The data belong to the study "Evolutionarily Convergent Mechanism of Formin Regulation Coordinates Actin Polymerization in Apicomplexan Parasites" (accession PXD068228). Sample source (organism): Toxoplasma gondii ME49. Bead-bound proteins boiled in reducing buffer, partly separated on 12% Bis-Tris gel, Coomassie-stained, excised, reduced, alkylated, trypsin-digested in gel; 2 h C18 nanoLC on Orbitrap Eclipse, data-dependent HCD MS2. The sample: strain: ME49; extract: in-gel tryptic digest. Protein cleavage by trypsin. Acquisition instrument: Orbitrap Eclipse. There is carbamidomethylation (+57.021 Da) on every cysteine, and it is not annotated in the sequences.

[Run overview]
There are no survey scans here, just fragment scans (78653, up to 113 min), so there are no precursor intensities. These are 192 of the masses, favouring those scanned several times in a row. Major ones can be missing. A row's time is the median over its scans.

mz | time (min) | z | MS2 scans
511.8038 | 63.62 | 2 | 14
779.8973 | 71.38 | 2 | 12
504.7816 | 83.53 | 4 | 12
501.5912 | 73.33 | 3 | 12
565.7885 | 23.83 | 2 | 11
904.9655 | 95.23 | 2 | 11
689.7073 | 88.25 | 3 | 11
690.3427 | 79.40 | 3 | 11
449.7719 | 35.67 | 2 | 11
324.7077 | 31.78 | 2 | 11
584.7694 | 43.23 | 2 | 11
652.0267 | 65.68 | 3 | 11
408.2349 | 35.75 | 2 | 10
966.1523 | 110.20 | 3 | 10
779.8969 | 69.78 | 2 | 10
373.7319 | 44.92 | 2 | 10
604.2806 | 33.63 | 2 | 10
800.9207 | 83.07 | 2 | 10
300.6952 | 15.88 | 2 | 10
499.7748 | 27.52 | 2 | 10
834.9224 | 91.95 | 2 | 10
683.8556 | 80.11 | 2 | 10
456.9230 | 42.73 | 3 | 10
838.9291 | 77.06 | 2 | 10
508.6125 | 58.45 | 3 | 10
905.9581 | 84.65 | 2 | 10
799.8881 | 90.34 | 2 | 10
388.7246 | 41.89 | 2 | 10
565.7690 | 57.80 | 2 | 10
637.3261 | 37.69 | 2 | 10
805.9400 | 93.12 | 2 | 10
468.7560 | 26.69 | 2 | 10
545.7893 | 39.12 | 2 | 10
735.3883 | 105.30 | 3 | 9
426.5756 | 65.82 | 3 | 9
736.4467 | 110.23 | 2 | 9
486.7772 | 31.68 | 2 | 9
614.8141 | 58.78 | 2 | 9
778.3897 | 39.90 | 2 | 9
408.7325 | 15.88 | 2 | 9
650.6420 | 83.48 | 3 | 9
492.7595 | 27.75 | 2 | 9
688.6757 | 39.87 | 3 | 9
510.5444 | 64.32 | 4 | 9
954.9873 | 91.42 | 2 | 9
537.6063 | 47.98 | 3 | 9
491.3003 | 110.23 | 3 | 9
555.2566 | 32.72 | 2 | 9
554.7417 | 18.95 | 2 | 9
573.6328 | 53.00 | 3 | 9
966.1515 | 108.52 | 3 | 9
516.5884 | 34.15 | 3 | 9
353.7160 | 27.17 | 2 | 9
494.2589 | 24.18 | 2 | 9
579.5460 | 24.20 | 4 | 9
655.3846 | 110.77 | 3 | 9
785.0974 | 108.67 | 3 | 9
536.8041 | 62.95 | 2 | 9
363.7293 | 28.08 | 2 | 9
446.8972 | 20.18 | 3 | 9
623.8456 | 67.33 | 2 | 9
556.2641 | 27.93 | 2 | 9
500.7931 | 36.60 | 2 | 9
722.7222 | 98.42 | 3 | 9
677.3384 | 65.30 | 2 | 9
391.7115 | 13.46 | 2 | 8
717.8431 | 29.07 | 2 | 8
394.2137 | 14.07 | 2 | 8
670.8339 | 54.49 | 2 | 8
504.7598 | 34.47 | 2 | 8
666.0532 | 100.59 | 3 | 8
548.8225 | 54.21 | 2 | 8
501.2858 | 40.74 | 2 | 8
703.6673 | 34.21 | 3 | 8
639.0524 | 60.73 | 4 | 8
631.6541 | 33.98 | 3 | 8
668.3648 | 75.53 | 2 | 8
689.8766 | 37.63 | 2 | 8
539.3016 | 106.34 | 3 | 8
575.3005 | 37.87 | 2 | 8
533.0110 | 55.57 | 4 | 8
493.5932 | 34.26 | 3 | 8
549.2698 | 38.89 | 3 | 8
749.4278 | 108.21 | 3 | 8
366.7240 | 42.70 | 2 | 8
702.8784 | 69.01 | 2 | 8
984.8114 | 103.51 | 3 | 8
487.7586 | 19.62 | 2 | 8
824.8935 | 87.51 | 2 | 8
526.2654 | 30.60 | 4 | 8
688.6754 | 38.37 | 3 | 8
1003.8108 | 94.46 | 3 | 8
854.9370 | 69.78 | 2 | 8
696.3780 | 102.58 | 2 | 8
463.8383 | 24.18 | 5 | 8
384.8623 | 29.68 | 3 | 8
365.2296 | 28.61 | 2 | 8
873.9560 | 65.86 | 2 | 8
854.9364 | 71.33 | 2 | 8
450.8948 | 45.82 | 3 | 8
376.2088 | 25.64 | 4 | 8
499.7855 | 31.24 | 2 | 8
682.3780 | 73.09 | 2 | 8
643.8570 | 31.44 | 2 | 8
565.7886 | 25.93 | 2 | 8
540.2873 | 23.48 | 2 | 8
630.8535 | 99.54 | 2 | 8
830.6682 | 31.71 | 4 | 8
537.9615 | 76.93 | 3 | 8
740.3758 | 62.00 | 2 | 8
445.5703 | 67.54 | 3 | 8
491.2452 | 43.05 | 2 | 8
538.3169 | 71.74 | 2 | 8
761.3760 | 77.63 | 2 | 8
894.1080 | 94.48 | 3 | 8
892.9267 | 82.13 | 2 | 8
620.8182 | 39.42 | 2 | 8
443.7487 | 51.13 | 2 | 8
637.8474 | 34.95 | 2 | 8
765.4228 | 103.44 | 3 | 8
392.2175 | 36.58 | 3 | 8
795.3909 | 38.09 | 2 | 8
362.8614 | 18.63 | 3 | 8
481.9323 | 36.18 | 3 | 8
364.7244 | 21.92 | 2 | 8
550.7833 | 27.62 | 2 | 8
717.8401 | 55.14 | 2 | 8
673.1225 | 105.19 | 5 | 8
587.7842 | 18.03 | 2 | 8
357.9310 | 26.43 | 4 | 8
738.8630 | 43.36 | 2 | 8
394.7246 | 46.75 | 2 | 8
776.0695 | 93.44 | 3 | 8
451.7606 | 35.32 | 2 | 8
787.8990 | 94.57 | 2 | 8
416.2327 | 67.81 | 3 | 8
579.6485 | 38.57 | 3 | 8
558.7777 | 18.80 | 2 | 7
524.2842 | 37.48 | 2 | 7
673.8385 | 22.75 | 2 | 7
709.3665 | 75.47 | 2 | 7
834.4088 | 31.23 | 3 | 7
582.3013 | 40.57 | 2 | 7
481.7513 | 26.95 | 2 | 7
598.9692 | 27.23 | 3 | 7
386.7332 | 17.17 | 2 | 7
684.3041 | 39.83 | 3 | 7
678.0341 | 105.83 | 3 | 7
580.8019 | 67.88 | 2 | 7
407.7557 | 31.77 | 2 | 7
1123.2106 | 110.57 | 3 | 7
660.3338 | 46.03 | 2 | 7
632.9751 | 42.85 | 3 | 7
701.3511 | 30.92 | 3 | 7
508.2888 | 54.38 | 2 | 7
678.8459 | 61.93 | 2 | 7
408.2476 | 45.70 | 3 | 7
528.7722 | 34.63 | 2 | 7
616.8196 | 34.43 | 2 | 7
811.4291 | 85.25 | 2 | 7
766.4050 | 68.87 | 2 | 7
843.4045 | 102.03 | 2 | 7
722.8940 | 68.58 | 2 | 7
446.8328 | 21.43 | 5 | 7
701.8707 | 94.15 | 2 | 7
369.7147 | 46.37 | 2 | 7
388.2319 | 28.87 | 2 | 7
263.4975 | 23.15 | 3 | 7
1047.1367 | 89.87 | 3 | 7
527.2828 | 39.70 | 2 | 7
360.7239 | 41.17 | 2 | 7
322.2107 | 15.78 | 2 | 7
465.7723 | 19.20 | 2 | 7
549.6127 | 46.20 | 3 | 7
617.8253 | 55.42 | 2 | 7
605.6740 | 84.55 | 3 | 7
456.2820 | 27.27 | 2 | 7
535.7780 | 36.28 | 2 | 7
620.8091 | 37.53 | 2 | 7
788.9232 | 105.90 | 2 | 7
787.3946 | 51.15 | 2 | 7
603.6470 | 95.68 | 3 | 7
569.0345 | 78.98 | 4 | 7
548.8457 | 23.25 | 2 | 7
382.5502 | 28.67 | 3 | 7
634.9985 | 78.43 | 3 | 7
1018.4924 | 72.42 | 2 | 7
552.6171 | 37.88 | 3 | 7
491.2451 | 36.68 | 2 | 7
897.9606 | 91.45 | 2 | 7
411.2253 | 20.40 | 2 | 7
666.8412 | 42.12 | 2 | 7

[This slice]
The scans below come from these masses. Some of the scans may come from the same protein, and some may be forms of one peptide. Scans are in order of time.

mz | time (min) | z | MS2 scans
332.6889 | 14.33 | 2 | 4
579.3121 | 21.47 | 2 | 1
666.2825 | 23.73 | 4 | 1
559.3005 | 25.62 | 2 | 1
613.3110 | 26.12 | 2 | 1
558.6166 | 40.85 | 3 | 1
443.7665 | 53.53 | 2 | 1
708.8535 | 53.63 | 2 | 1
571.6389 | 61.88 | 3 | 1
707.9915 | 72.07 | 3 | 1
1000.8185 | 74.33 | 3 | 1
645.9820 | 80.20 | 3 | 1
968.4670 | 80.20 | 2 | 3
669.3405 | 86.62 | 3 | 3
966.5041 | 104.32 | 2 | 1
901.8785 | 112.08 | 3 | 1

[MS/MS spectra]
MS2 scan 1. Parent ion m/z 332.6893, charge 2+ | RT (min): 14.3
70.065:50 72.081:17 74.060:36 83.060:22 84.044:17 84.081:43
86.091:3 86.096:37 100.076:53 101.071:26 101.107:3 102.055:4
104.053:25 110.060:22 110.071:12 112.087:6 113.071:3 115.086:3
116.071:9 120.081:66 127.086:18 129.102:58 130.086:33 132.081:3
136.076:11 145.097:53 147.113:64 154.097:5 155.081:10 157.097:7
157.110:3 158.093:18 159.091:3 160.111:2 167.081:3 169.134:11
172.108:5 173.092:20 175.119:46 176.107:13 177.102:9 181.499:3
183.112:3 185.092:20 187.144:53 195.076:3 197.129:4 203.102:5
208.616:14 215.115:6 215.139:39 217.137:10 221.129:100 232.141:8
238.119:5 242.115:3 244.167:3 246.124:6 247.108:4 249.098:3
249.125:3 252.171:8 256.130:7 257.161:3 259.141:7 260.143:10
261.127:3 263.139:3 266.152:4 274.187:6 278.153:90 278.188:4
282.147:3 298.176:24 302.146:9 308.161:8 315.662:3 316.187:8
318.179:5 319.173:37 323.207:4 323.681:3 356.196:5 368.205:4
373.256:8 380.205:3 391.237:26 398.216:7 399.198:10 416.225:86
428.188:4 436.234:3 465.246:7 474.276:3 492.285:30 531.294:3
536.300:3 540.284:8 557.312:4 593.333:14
Ion assignments: no assignments
ID: unidentified

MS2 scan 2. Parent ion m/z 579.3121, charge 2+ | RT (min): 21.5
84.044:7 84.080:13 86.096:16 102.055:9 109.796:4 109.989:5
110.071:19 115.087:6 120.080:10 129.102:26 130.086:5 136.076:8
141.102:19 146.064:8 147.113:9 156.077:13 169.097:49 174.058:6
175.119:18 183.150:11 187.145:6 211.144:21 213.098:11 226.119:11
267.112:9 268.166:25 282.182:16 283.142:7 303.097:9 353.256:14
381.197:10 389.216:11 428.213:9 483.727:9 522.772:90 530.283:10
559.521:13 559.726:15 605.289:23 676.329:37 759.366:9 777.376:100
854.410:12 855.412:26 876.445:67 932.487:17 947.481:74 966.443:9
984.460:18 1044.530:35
Ion assignments: 147.113 = y1+, 389.216 = y4+, 605.289 = y6+, 676.329 = y7+, 777.376 = y8+, 876.445 = y9+, 947.481 = y10+, 1044.530 = y11+, 522.772 = y11++, 211.144 = b2+, 282.182 = b3+, 129.102 = y1-H2O+, 130.086 = y1-NH3+, 759.366 = y8-H2O+, 183.150 = a2+, 141.102 = int(PA-CO), 169.097 = int(PA), 268.166 = int(PAV), 84.044 = immonium E-H2O, 84.080 = immonium K-NH3, 86.096 = immonium L/I, 102.055 = immonium E
ID: IPAVTASEGQGK
Estimated confidence: secure, 99%

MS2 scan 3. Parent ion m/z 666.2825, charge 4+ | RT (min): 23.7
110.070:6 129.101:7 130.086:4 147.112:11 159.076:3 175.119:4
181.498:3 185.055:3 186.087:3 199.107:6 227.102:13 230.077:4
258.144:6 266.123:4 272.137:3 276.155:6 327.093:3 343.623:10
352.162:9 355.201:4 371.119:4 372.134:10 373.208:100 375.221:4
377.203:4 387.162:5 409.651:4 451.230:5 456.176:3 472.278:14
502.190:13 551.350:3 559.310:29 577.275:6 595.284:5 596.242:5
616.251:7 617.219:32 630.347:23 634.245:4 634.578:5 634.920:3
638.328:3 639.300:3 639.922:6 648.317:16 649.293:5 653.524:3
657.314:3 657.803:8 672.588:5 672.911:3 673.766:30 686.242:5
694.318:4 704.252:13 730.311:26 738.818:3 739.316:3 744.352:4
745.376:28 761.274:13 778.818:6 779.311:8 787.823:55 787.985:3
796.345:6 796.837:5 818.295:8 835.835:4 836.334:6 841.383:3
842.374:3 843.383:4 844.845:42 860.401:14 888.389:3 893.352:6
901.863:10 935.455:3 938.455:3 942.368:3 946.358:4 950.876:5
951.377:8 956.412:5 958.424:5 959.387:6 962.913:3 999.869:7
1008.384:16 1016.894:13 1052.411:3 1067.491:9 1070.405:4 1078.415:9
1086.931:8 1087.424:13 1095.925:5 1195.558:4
Ion assignments: 147.112 = y1+, 276.155 = y2+, 373.208 = y3+, 472.278 = y4+, 559.310 = y5+, 630.347 = y6+, 745.376 = y7+, 860.401 = y8+, 272.137 = b2+, 387.162 = b3+, 502.190 = b4+, 617.219 = b5+, 704.252 = b6+, 761.274 = b7+, 818.295 = b8+, 409.651 = b8++, 946.358 = b9+, 616.251 = b11++, 673.766 = b12++, 730.311 = b13++, 787.823 = b14++, 844.845 = b15++, 901.863 = b16++, 959.387 = b17++, 639.922 = b17+++, 1016.894 = b18++, 1052.411 = b19++, 1095.925 = b20++, 129.101 = y1-H2O+, 130.086 = y1-NH3+, 258.144 = y2-H2O+, 355.201 = y3-H2O+, 843.383 = y8-NH3+, 686.242 = b6-H2O+, 343.623 = b6-H2O++, 372.134 = b7-H2O++, 778.818 = b14-H2O++, 779.311 = b14-NH3++, 835.835 = b15-H2O++, 836.334 = b15-NH3++, 893.352 = b16-NH3++, 1008.384 = b18-NH3++, 1086.931 = b20-H2O++, 1087.424 = b20-NH3++, 159.076 = int(AS), 186.087 = int(GQ), 199.107 = int(PE-CO), 227.102 = int(PE), 230.077 = int(DN)
ID: RDDDDSGGQERDLDNNDDASVPEK
Estimated confidence: secure, 99%

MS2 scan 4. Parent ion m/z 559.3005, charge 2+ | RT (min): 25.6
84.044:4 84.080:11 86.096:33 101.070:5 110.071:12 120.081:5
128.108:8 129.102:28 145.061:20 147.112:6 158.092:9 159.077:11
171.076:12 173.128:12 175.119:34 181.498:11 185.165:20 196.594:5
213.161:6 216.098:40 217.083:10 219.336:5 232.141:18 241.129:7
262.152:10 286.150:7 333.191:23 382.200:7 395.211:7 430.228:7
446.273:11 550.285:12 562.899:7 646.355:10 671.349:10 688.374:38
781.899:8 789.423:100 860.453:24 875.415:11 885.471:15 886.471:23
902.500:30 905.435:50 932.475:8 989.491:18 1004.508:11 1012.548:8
Ion assignments: 175.119 = y1+, 262.152 = y2+, 333.191 = y3+, 446.273 = y4+, 688.374 = y6+, 789.423 = y7+, 395.211 = y7++, 902.500 = y8+, 145.061 = b2+, 216.098 = b3+, 430.228 = b5+, 158.092 = y1-NH3+, 671.349 = y6-NH3+, 885.471 = y8-NH3+, 1012.548 = y10-H2O+, 159.077 = int(AS), 84.044 = immonium Q-NH3, 86.096 = immonium L/I, 101.070 = immonium Q
ID: SGALTQNLASR
Estimated confidence: secure, 99%

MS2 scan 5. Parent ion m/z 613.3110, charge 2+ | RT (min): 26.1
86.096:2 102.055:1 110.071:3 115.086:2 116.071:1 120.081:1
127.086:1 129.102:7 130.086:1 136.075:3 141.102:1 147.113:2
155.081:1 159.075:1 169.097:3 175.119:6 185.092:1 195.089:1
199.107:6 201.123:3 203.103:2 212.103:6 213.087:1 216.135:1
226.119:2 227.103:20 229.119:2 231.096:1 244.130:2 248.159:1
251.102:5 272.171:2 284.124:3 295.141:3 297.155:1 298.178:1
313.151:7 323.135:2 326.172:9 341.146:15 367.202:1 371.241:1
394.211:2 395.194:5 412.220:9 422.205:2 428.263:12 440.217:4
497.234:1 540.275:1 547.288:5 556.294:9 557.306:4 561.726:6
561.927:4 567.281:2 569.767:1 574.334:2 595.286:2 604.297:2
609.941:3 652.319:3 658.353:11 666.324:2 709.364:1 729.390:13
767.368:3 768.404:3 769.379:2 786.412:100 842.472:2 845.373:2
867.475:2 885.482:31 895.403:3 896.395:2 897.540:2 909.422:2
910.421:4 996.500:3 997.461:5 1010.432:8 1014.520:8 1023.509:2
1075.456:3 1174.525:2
Ion assignments: 175.119 = y1+, 371.241 = y3+, 428.263 = y4+, 557.306 = y5+, 658.353 = y6+, 729.390 = y7+, 786.412 = y8+, 885.482 = y9+, 1014.520 = y10+, 556.294 = y11++, 212.103 = b3+, 341.146 = b4+, 440.217 = b5+, 497.234 = b6+, 540.275 = y5-NH3+, 768.404 = y8-H2O+, 769.379 = y8-NH3+, 867.475 = y9-H2O+, 547.288 = y11-H2O++, 323.135 = b4-H2O+, 422.205 = b5-H2O+, 313.151 = a4+, 412.220 = a5+, 127.086 = int(GP-CO), 155.081 = int(GP), 199.107 = int(PE-CO), 201.123 = int(EV-CO), 203.103 = int(TE-CO), 213.087 = int(TE-H2O), 227.103 = int(PE), 229.119 = int(EV), 231.096 = int(TE), 284.124 = int(GPE), 326.172 = int(PEV), 102.055 = immonium E
ID: GGPEVGATEGPVR
Estimated confidence: secure, 99%

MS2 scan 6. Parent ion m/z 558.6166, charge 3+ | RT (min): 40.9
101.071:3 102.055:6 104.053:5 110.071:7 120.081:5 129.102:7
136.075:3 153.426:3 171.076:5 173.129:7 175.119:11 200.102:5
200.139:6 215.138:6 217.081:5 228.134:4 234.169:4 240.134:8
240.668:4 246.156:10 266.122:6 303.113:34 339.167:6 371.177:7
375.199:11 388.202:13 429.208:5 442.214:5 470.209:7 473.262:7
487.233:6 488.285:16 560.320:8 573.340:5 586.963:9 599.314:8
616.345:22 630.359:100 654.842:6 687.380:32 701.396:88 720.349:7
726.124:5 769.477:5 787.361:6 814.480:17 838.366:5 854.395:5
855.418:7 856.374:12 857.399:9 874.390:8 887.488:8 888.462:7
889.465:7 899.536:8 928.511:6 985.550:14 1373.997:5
Ion assignments: 175.119 = y1+, 246.156 = y2+, 375.199 = y3+, 488.285 = y4+, 616.345 = y5+, 687.380 = y6+, 887.488 = y8+, 787.361 = b7+, 874.390 = b8+, 599.314 = y5-NH3+, 240.134 = b2-H2O+, 856.374 = b8-H2O+, 102.055 = a1+, 101.071 = immonium Q
ID: EKESPSESLAQIEAR
Estimated confidence: secure, 99%

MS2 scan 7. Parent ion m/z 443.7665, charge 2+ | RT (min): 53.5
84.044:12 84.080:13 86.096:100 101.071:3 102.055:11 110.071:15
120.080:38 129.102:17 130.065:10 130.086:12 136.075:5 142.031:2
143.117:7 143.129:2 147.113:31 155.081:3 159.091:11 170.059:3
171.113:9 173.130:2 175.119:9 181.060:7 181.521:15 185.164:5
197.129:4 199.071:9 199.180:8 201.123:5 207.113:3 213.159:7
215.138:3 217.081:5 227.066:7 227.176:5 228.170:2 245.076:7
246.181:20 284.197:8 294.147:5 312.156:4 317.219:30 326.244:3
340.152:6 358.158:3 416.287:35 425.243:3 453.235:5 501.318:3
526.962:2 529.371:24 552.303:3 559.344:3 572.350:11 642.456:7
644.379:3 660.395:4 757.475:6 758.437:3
Ion assignments: 147.113 = y1+, 246.181 = y2+, 317.219 = y3+, 416.287 = y4+, 529.371 = y5+, 642.456 = y6+, 757.475 = y7+, 245.076 = b2+, 358.158 = b3+, 129.102 = y1-H2O+, 130.086 = y1-NH3+, 228.170 = y2-H2O+, 227.066 = b2-H2O+, 340.152 = b3-H2O+, 453.235 = b4-H2O+, 552.303 = b5-H2O+, 102.055 = a1+, 217.081 = a2+, 143.117 = int(VA-CO), 171.113 = int(VA), 185.164 = int(LV-CO), 199.180 = int(LL-CO), 213.159 = int(LV), 227.176 = int(LL), 284.197 = int(LVA), 326.244 = int(LLV), 84.044 = immonium E-H2O, 84.080 = immonium K-NH3, 86.096 = immonium L/I
ID: EDLLVAVK
Estimated confidence: secure, 99%

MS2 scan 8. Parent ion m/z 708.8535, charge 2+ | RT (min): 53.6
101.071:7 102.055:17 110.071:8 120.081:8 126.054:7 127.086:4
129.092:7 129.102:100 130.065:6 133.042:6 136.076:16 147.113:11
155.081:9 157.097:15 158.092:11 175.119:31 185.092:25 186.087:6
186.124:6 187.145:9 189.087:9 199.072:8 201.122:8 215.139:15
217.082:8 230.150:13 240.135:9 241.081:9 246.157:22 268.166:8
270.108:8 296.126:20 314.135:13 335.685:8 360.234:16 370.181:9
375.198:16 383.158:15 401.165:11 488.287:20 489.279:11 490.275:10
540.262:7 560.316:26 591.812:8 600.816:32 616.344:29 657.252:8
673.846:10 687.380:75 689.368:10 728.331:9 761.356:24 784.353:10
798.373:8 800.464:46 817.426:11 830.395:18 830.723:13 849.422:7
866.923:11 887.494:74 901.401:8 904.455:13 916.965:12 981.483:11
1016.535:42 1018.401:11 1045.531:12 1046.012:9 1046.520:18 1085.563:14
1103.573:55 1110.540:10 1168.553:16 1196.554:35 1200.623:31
Against scan 6, the neutral mass is about 257.14 Da lighter. The peaks in common include that scan's y1+, y2+, y3+, y4+, y5+, y6+ and y8+.
Ion assignments: 175.119 = y1+, 246.157 = y2+, 375.198 = y3+, 488.287 = y4+, 616.344 = y5+, 687.380 = y6+, 800.464 = y7+, 887.494 = y8+, 1016.535 = y9+, 1103.573 = y10+, 1200.623 = y11+, 600.816 = y11++, 217.082 = b2+, 314.135 = b3+, 401.165 = b4+, 158.092 = y1-NH3+, 335.685 = y6-NH3++, 1085.563 = y10-H2O+, 591.812 = y11-H2O++, 199.072 = b2-H2O+, 296.126 = b3-H2O+, 383.158 = b4-H2O+, 102.055 = a1+, 189.087 = a2+, 157.097 = int(SP-CO), 185.092 = int(SP), 201.122 = int(SL), 101.071 = immonium Q
ID: ESPSESLAQIEAR
Estimated confidence: secure, 99%

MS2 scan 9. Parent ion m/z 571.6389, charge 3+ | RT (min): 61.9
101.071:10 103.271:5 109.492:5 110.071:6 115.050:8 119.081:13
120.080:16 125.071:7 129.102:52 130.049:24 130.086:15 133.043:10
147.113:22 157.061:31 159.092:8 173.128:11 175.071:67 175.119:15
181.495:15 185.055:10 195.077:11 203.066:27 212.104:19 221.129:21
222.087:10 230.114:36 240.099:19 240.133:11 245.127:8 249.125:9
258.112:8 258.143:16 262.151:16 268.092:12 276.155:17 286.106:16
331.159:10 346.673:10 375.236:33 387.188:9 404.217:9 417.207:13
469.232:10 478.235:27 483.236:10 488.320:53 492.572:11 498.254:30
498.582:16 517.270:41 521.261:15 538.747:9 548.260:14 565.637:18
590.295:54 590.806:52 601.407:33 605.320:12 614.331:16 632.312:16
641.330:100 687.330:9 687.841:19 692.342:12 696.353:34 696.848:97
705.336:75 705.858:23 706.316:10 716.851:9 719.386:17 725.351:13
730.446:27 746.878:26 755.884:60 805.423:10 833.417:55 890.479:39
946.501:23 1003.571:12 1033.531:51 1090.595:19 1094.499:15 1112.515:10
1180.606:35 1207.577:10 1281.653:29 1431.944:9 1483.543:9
Ion assignments: 175.119 = y1+, 262.151 = y2+, 375.236 = y3+, 488.320 = y4+, 601.407 = y5+, 730.446 = y6+, 890.479 = y7+, 1003.571 = y8+, 1090.595 = y9+, 614.331 = y10++, 258.143 = b2+, 387.188 = b3+, 1112.515 = b9+, 245.127 = y2-NH3+, 605.320 = y10-H2O++, 719.386 = y12-H2O++, 240.133 = b2-H2O+, 469.232 = b4-NH3+, 692.342 = b6-H2O+, 346.673 = b6-H2O++, 805.423 = b7-H2O+, 1094.499 = b9-H2O+, 1207.577 = b10-H2O+, 565.637 = precursor-H2O+++, 110.071 = immonium H, 133.043 = immonium C(cam)
ID: EKEVHSLCELLISR
Estimated confidence: secure, 99%
Likely also present: DSTQTFSLKDWQEK, 3+, precursor 571.61. Ions: 147.113 = y1+, 203.066 = b2+, 276.155 = y2+, 404.217 = y3+, 590.295 = y4+, 833.417 = y6+, 946.501 = y7+, 1033.531 = y8+, 1180.606 = y9+, 1281.653 = y10+

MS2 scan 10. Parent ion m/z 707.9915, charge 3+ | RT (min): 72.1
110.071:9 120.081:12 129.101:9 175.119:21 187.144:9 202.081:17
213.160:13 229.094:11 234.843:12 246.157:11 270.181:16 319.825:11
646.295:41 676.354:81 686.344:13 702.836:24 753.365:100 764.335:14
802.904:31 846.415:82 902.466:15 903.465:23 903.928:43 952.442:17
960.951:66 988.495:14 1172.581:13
Ion assignments: 175.119 = y1+, 646.295 = y9++, 702.836 = y10++, 753.365 = y11++, 802.904 = y12++, 846.415 = y13++, 903.928 = y14++, 960.951 = y15++, 202.081 = b2+, 952.442 = y15-NH3++, 229.094 = int(NN)
ID: SNNDSVTIWQELDECRR
Estimated confidence: secure, 99%

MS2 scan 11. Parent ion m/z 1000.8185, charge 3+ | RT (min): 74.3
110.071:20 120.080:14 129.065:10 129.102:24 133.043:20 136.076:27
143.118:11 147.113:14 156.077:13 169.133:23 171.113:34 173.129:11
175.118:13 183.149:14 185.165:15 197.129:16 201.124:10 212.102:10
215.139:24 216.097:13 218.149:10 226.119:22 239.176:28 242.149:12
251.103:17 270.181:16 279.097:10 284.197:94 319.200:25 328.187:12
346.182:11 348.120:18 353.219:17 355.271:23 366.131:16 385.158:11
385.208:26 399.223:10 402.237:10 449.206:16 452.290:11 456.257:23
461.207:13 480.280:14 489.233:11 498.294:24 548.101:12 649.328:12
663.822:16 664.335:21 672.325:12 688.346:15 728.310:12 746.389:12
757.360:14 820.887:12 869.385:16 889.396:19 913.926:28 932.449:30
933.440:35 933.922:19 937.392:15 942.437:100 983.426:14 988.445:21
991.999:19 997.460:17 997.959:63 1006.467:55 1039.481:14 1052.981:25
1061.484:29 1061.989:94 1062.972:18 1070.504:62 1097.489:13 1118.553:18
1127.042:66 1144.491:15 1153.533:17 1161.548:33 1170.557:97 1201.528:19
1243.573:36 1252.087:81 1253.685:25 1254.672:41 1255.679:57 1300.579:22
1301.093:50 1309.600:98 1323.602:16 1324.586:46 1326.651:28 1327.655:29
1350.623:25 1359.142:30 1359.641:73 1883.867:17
Ion assignments: 147.113 = y1+, 218.149 = y2+, 319.200 = y3+, 456.257 = y4+, 672.325 = y6+, 932.449 = y8+, 913.926 = y15++, 1883.867 = y16+, 942.437 = y16++, 1006.467 = y17++, 1070.504 = y18++, 1127.042 = y19++, 1170.557 = y20++, 1252.087 = y21++, 1309.600 = y22++, 1359.142 = y23++, 171.113 = b2+, 284.197 = b3+, 498.294 = b5+, 129.102 = y1-H2O+, 201.124 = y2-NH3+, 933.440 = y16-H2O++, 933.922 = y16-NH3++, 997.460 = y17-H2O++, 997.959 = y17-NH3++, 1061.484 = y18-H2O++, 1061.989 = y18-NH3++, 1161.548 = y20-H2O++, 1243.573 = y21-NH3++, 1301.093 = y22-NH3++, 1350.623 = y23-NH3++, 480.280 = b5-H2O+, 143.118 = a2+, 242.149 = int(LQ), 251.103 = int(YS), 270.181 = int(GLV), 279.097 = int(DY), 328.187 = int(LVD), 348.120 = int(DYS-H2O), 366.131 = int(DYS), 385.208 = int(GLVD), 110.071 = immonium H, 120.080 = immonium F, 136.076 = immonium Y, 1359.641 = y23++ iso1
ID: LGLVDYSLQQGGEQNFYRPYSEHTAK
Estimated confidence: secure, 99%

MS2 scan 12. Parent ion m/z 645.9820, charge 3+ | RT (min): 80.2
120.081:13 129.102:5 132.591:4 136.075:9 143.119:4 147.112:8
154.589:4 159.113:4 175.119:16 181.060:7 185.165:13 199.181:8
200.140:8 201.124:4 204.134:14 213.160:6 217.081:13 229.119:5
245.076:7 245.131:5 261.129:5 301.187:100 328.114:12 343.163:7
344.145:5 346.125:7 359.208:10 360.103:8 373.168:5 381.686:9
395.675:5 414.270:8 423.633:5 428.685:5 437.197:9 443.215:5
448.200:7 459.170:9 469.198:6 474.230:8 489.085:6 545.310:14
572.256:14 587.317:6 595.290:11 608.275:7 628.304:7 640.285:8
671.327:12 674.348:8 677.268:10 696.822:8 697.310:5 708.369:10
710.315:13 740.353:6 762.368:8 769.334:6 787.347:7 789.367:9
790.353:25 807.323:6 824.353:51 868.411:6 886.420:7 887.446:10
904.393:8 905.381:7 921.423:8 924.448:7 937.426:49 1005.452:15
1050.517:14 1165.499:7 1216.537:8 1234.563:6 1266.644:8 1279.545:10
Ion assignments: 175.119 = y1+, 595.290 = y4+, 710.315 = y5+, 824.353 = y6+, 937.426 = y7+, 1050.517 = y8+, 213.160 = b2+, 443.215 = b4+, 572.256 = b5+, 671.327 = b6+, 886.420 = b8+, 807.323 = y6-NH3+, 740.353 = b7-H2O+, 868.411 = b8-H2O+, 185.165 = a2+, 343.163 = int(IND), 344.145 = int(IDD), 360.103 = int(DDE), 459.170 = int(DDEV), 136.075 = immonium Y
ID: VIDDEVSQIINDQYER
Estimated confidence: secure, 99%
Likely also present: FYHNDLM(+15.99)LDNIMIPGK, 3+, precursor 646.32. Ions: 147.112 = y1+, 204.134 = y2+, 301.187 = y3+, 414.270 = y4+, 448.200 = b3+, 545.310 = y5+, 677.268 = b5+, 790.353 = b6+, 1165.499 = b9+, 1279.545 = b10+

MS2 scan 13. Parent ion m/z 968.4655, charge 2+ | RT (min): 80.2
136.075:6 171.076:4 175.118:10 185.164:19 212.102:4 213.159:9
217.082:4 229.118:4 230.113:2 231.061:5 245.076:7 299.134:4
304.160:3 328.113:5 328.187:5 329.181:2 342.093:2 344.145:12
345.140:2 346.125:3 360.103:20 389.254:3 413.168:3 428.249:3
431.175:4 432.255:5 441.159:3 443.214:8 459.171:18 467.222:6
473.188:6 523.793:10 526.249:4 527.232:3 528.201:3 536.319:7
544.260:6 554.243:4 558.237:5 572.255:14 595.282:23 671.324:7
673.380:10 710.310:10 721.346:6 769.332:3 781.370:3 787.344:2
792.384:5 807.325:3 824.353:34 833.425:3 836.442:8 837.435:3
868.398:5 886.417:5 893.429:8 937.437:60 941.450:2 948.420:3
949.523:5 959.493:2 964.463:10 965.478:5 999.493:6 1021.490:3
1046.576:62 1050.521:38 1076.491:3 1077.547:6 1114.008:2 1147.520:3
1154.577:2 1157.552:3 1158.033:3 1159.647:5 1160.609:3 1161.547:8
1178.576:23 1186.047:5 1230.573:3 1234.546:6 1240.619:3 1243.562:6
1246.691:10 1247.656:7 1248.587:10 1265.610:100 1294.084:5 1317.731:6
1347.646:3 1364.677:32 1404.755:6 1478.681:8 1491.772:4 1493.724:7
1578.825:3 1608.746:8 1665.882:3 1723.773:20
Same neutral mass as scan 12, in a different charge state and at about the same time. The peaks in common include that scan's b6+, b8+, y1+, y4+, y5+, y6+, y7+ and y8+.
Ion assignments: 175.118 = y1+, 304.160 = y2+, 467.222 = y3+, 595.282 = y4+, 710.310 = y5+, 824.353 = y6+, 937.437 = y7+, 1050.521 = y8+, 1178.576 = y9+, 1265.610 = y10+, 1364.677 = y11+, 1493.724 = y12+, 1608.746 = y13+, 1723.773 = y14+, 213.159 = b2+, 328.187 = b3+, 443.214 = b4+, 572.255 = b5+, 671.324 = b6+, 886.417 = b8+, 999.493 = b9+, 807.325 = y6-NH3+, 1161.547 = y9-NH3+, 1248.587 = y10-NH3+, 1347.646 = y11-NH3+, 554.243 = b5-H2O+, 868.398 = b8-H2O+, 185.164 = a2+, 544.260 = a5+, 217.082 = int(DE-CO), 229.118 = int(ID), 231.061 = int(DD), 245.076 = int(DE), 329.181 = int(SQI), 342.093 = int(DDE-H2O), 344.145 = int(IDD), 360.103 = int(DDE), 428.249 = int(VSQI), 431.175 = int(DEVS), 459.171 = int(DDEV), 473.188 = int(IDDE), 136.075 = immonium Y
ID: VIDDEVSQIINDQYER
Estimated confidence: secure, 99%

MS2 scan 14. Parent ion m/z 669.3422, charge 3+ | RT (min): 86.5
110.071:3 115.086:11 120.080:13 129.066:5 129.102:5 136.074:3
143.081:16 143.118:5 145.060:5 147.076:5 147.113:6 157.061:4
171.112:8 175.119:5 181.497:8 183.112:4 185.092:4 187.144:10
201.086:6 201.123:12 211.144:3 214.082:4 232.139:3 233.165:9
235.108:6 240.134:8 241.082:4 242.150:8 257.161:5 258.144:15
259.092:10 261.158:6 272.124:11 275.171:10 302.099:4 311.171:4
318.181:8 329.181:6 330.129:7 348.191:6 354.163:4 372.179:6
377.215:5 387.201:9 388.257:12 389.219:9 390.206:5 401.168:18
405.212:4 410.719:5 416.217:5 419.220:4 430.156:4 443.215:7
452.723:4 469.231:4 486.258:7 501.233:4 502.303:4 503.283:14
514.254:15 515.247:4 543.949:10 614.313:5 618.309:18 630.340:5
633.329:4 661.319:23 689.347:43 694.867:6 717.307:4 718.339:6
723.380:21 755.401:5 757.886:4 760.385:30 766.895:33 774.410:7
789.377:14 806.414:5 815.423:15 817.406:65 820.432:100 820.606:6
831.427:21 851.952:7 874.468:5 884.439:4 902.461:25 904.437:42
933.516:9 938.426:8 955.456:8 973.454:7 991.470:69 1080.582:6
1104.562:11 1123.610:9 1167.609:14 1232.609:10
Ion assignments: 147.113 = y1+, 275.171 = y2+, 388.257 = y3+, 503.283 = y4+, 618.309 = y5+, 689.347 = y6+, 760.385 = y7+, 817.406 = y8+, 904.437 = y9+, 452.723 = y9++, 991.470 = y10+, 1104.562 = y11+, 1232.609 = y13+, 143.081 = b2+, 272.124 = b3+, 401.168 = b4+, 514.254 = b5+, 661.319 = b6+, 774.410 = b7+, 831.427 = b8+, 902.461 = b9+, 129.102 = y1-H2O+, 257.161 = y2-H2O+, 258.144 = y2-NH3+, 486.258 = y4-NH3+, 372.179 = y7-NH3++, 973.454 = y10-H2O+, 115.086 = a2+, 633.329 = a6+, 874.468 = a9+, 129.066 = int(GA), 143.118 = int(IG-CO), 145.060 = int(SG), 171.112 = int(IG), 183.112 = int(IS-H2O), 201.086 = int(AE), 201.123 = int(IS), 233.165 = int(IF-CO), 241.082 = int(EE-H2O), 242.150 = int(IQ), 259.092 = int(EE), 261.158 = int(IF), 302.099 = int(ADD), 318.181 = int(FIG), 329.181 = int(GAIS), 330.129 = int(AEE), 389.219 = int(FIGA), 443.215 = int(AEEI), 120.080 = immonium F
ID: AAEEIFIGAISSGAADDIQK
Estimated confidence: secure, 99%

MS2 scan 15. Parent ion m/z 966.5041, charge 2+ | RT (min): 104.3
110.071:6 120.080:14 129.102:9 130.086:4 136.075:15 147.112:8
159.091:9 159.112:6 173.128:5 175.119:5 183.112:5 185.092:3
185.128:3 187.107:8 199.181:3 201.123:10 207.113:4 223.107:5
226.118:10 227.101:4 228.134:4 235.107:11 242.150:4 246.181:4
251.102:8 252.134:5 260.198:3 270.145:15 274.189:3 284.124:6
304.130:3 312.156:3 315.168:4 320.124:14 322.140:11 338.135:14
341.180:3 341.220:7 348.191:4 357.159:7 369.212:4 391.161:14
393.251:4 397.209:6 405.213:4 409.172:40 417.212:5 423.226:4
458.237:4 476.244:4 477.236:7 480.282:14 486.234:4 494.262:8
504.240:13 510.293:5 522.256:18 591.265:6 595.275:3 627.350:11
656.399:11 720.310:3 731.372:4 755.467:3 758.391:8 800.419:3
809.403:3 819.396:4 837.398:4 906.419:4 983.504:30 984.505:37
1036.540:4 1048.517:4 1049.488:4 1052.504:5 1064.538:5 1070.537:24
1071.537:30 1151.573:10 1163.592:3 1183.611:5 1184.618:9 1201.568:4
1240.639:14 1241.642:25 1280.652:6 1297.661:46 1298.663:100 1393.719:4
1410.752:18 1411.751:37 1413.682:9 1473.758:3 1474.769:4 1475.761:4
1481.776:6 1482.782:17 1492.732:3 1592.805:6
Ion assignments: 147.112 = y1+, 246.181 = y2+, 393.251 = y3+, 480.282 = y4+, 627.350 = y5+, 758.391 = y6+, 983.504 = y8+, 1070.537 = y9+, 1183.611 = y10+, 1240.639 = y11+, 1297.661 = y12+, 1410.752 = y13+, 1481.776 = y14+, 201.123 = b2+, 522.256 = b5+, 129.102 = y1-H2O+, 130.086 = y1-NH3+, 1280.652 = y12-NH3+, 1393.719 = y13-NH3+, 183.112 = b2-H2O+, 270.145 = b3-H2O+, 504.240 = b5-H2O+, 731.372 = b8-H2O+, 173.128 = a2+, 494.262 = a5+, 228.134 = int(IGG), 242.150 = int(AIG), 304.130 = int(SYA-H2O), 315.168 = int(GGLS), 320.124 = int(SSY-H2O), 322.140 = int(SYA), 338.135 = int(SSY), 341.220 = int(IGGL), 348.191 = int(YAI), 357.159 = int(PQM), 405.213 = int(YAIG), 409.172 = int(SSYA), 120.080 = immonium F, 136.075 = immonium Y, 984.505 = y8+ iso1, 1071.537 = y9+ iso1
ID: ISSYAIGGLSPQMFSFVK
Estimated confidence: secure, 99%

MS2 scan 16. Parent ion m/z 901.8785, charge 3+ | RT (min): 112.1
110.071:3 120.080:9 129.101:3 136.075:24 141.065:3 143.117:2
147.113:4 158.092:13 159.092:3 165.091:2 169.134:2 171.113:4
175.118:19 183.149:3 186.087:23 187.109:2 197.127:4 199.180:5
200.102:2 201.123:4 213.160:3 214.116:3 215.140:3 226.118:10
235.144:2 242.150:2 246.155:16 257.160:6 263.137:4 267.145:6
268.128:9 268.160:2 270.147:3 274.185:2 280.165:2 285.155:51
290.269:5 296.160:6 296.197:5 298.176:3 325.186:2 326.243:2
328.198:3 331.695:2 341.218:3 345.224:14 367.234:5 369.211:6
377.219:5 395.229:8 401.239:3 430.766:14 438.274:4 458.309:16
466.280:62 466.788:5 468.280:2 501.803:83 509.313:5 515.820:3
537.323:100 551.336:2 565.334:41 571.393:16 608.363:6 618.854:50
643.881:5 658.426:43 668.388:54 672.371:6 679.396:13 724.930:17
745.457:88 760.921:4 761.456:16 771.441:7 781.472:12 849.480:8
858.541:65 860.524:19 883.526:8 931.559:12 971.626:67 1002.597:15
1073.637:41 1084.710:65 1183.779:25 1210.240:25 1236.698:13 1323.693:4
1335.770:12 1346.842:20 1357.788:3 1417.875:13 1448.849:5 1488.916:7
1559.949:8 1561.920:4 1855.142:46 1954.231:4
Ion assignments: 175.118 = y1+, 246.155 = y2+, 345.224 = y3+, 458.309 = y4+, 571.393 = y5+, 658.426 = y6+, 745.457 = y7+, 858.541 = y8+, 971.626 = y9+, 1084.710 = y10+, 1183.779 = y11+, 1346.842 = y12+, 1417.875 = y13+, 1488.916 = y14+, 1559.949 = y15+, 1855.142 = y18+, 1210.240 = y24++, 186.087 = b2+, 285.155 = b3+, 849.480 = b9+, 1357.788 = b15+, 328.198 = y3-NH3+, 267.145 = b3-H2O+, 268.128 = b3-NH3+, 158.092 = a2+, 257.160 = a3+, 143.117 = int(AV-CO), 169.134 = int(VP-CO), 171.113 = int(AV), 197.127 = int(VP), 201.123 = int(TV), 213.160 = int(VL), 242.150 = int(VAA), 280.165 = int(PTV-H2O), 296.160 = int(PPT), 296.197 = int(VPV), 298.176 = int(PTV), 326.243 = int(VLI), 341.218 = int(VVAA), 367.234 = int(VAVP), 369.211 = int(PTVA), 395.229 = int(VPPT), 401.239 = int(ILSS), 438.274 = int(PVVAA), 468.280 = int(PTVAV), 565.334 = int(PPTVAV), 136.075 = immonium Y
ID: NAVPPTVAVPVVAAAYVLILSSLLVAR
Estimated confidence: secure, 99%

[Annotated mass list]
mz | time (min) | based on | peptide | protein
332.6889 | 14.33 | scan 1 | no label | -
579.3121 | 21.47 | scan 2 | IPAVTASEGQGK | Ppg3 (S8FE23)
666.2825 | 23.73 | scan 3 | RDDDDSGGQERDLDNNDDASVPEK | ATP-dependent metallopeptidase HflB subfamily protein (S8F993)
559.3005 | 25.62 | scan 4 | SGALTQNLASR | Ppg3 (S8FE23)
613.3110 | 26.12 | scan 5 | GGPEVGATEGPVR | Ppg3 (S8FE23)
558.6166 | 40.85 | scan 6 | EKESPSESLAQIEAR | Ppg3 (S8FE23)
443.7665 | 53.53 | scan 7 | EDLLVAVK | Ppg3 (S8FE23)
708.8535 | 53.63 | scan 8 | ESPSESLAQIEAR | Ppg3 (S8FE23)
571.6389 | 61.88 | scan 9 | EKEVHSLCELLISR | ATP-dependent metallopeptidase HflB subfamily protein (S8F993)
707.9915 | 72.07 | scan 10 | SNNDSVTIWQELDECRR | Ppg3 (S8FE23)
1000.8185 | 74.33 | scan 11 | LGLVDYSLQQGGEQNFYRPYSEHTAK | ATP-dependent metallopeptidase HflB subfamily protein (S8F993)
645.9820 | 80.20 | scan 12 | VIDDEVSQIINDQYER | ATP-dependent metallopeptidase HflB subfamily protein (S8F993)
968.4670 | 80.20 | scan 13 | VIDDEVSQIINDQYER | ATP-dependent metallopeptidase HflB subfamily protein (S8F993)
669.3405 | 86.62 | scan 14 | AAEEIFIGAISSGAADDIQK | ATP-dependent metallopeptidase HflB subfamily protein (S8F993)
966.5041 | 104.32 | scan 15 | ISSYAIGGLSPQMFSFVK | Ppg3 (S8FE23)
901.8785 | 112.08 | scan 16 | NAVPPTVAVPVVAAAYVLILSSLLVAR | Ppg3 (S8FE23)

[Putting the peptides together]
- Scans 2, 4, 5, 6, 7, 8, 10, 15 and 16: 9 peptides of Ppg3 (TGME49_221630, S8FE23). These scans cover residues 406-418, 760-770, 866-883, 1020-1036, 1144-1155, 1335-1361, 1601-1615 and 1645-1652 of its 1940 residues.
- Scans 3, 9, 11, 12, 13 and 14: 5 peptides of ATP-dependent metallopeptidase HflB subfamily protein (TGME49_202630, S8F993). These scans cover residues 968-987, 1005-1046, 1055-1068 and 1133-1156 of its 1188 residues.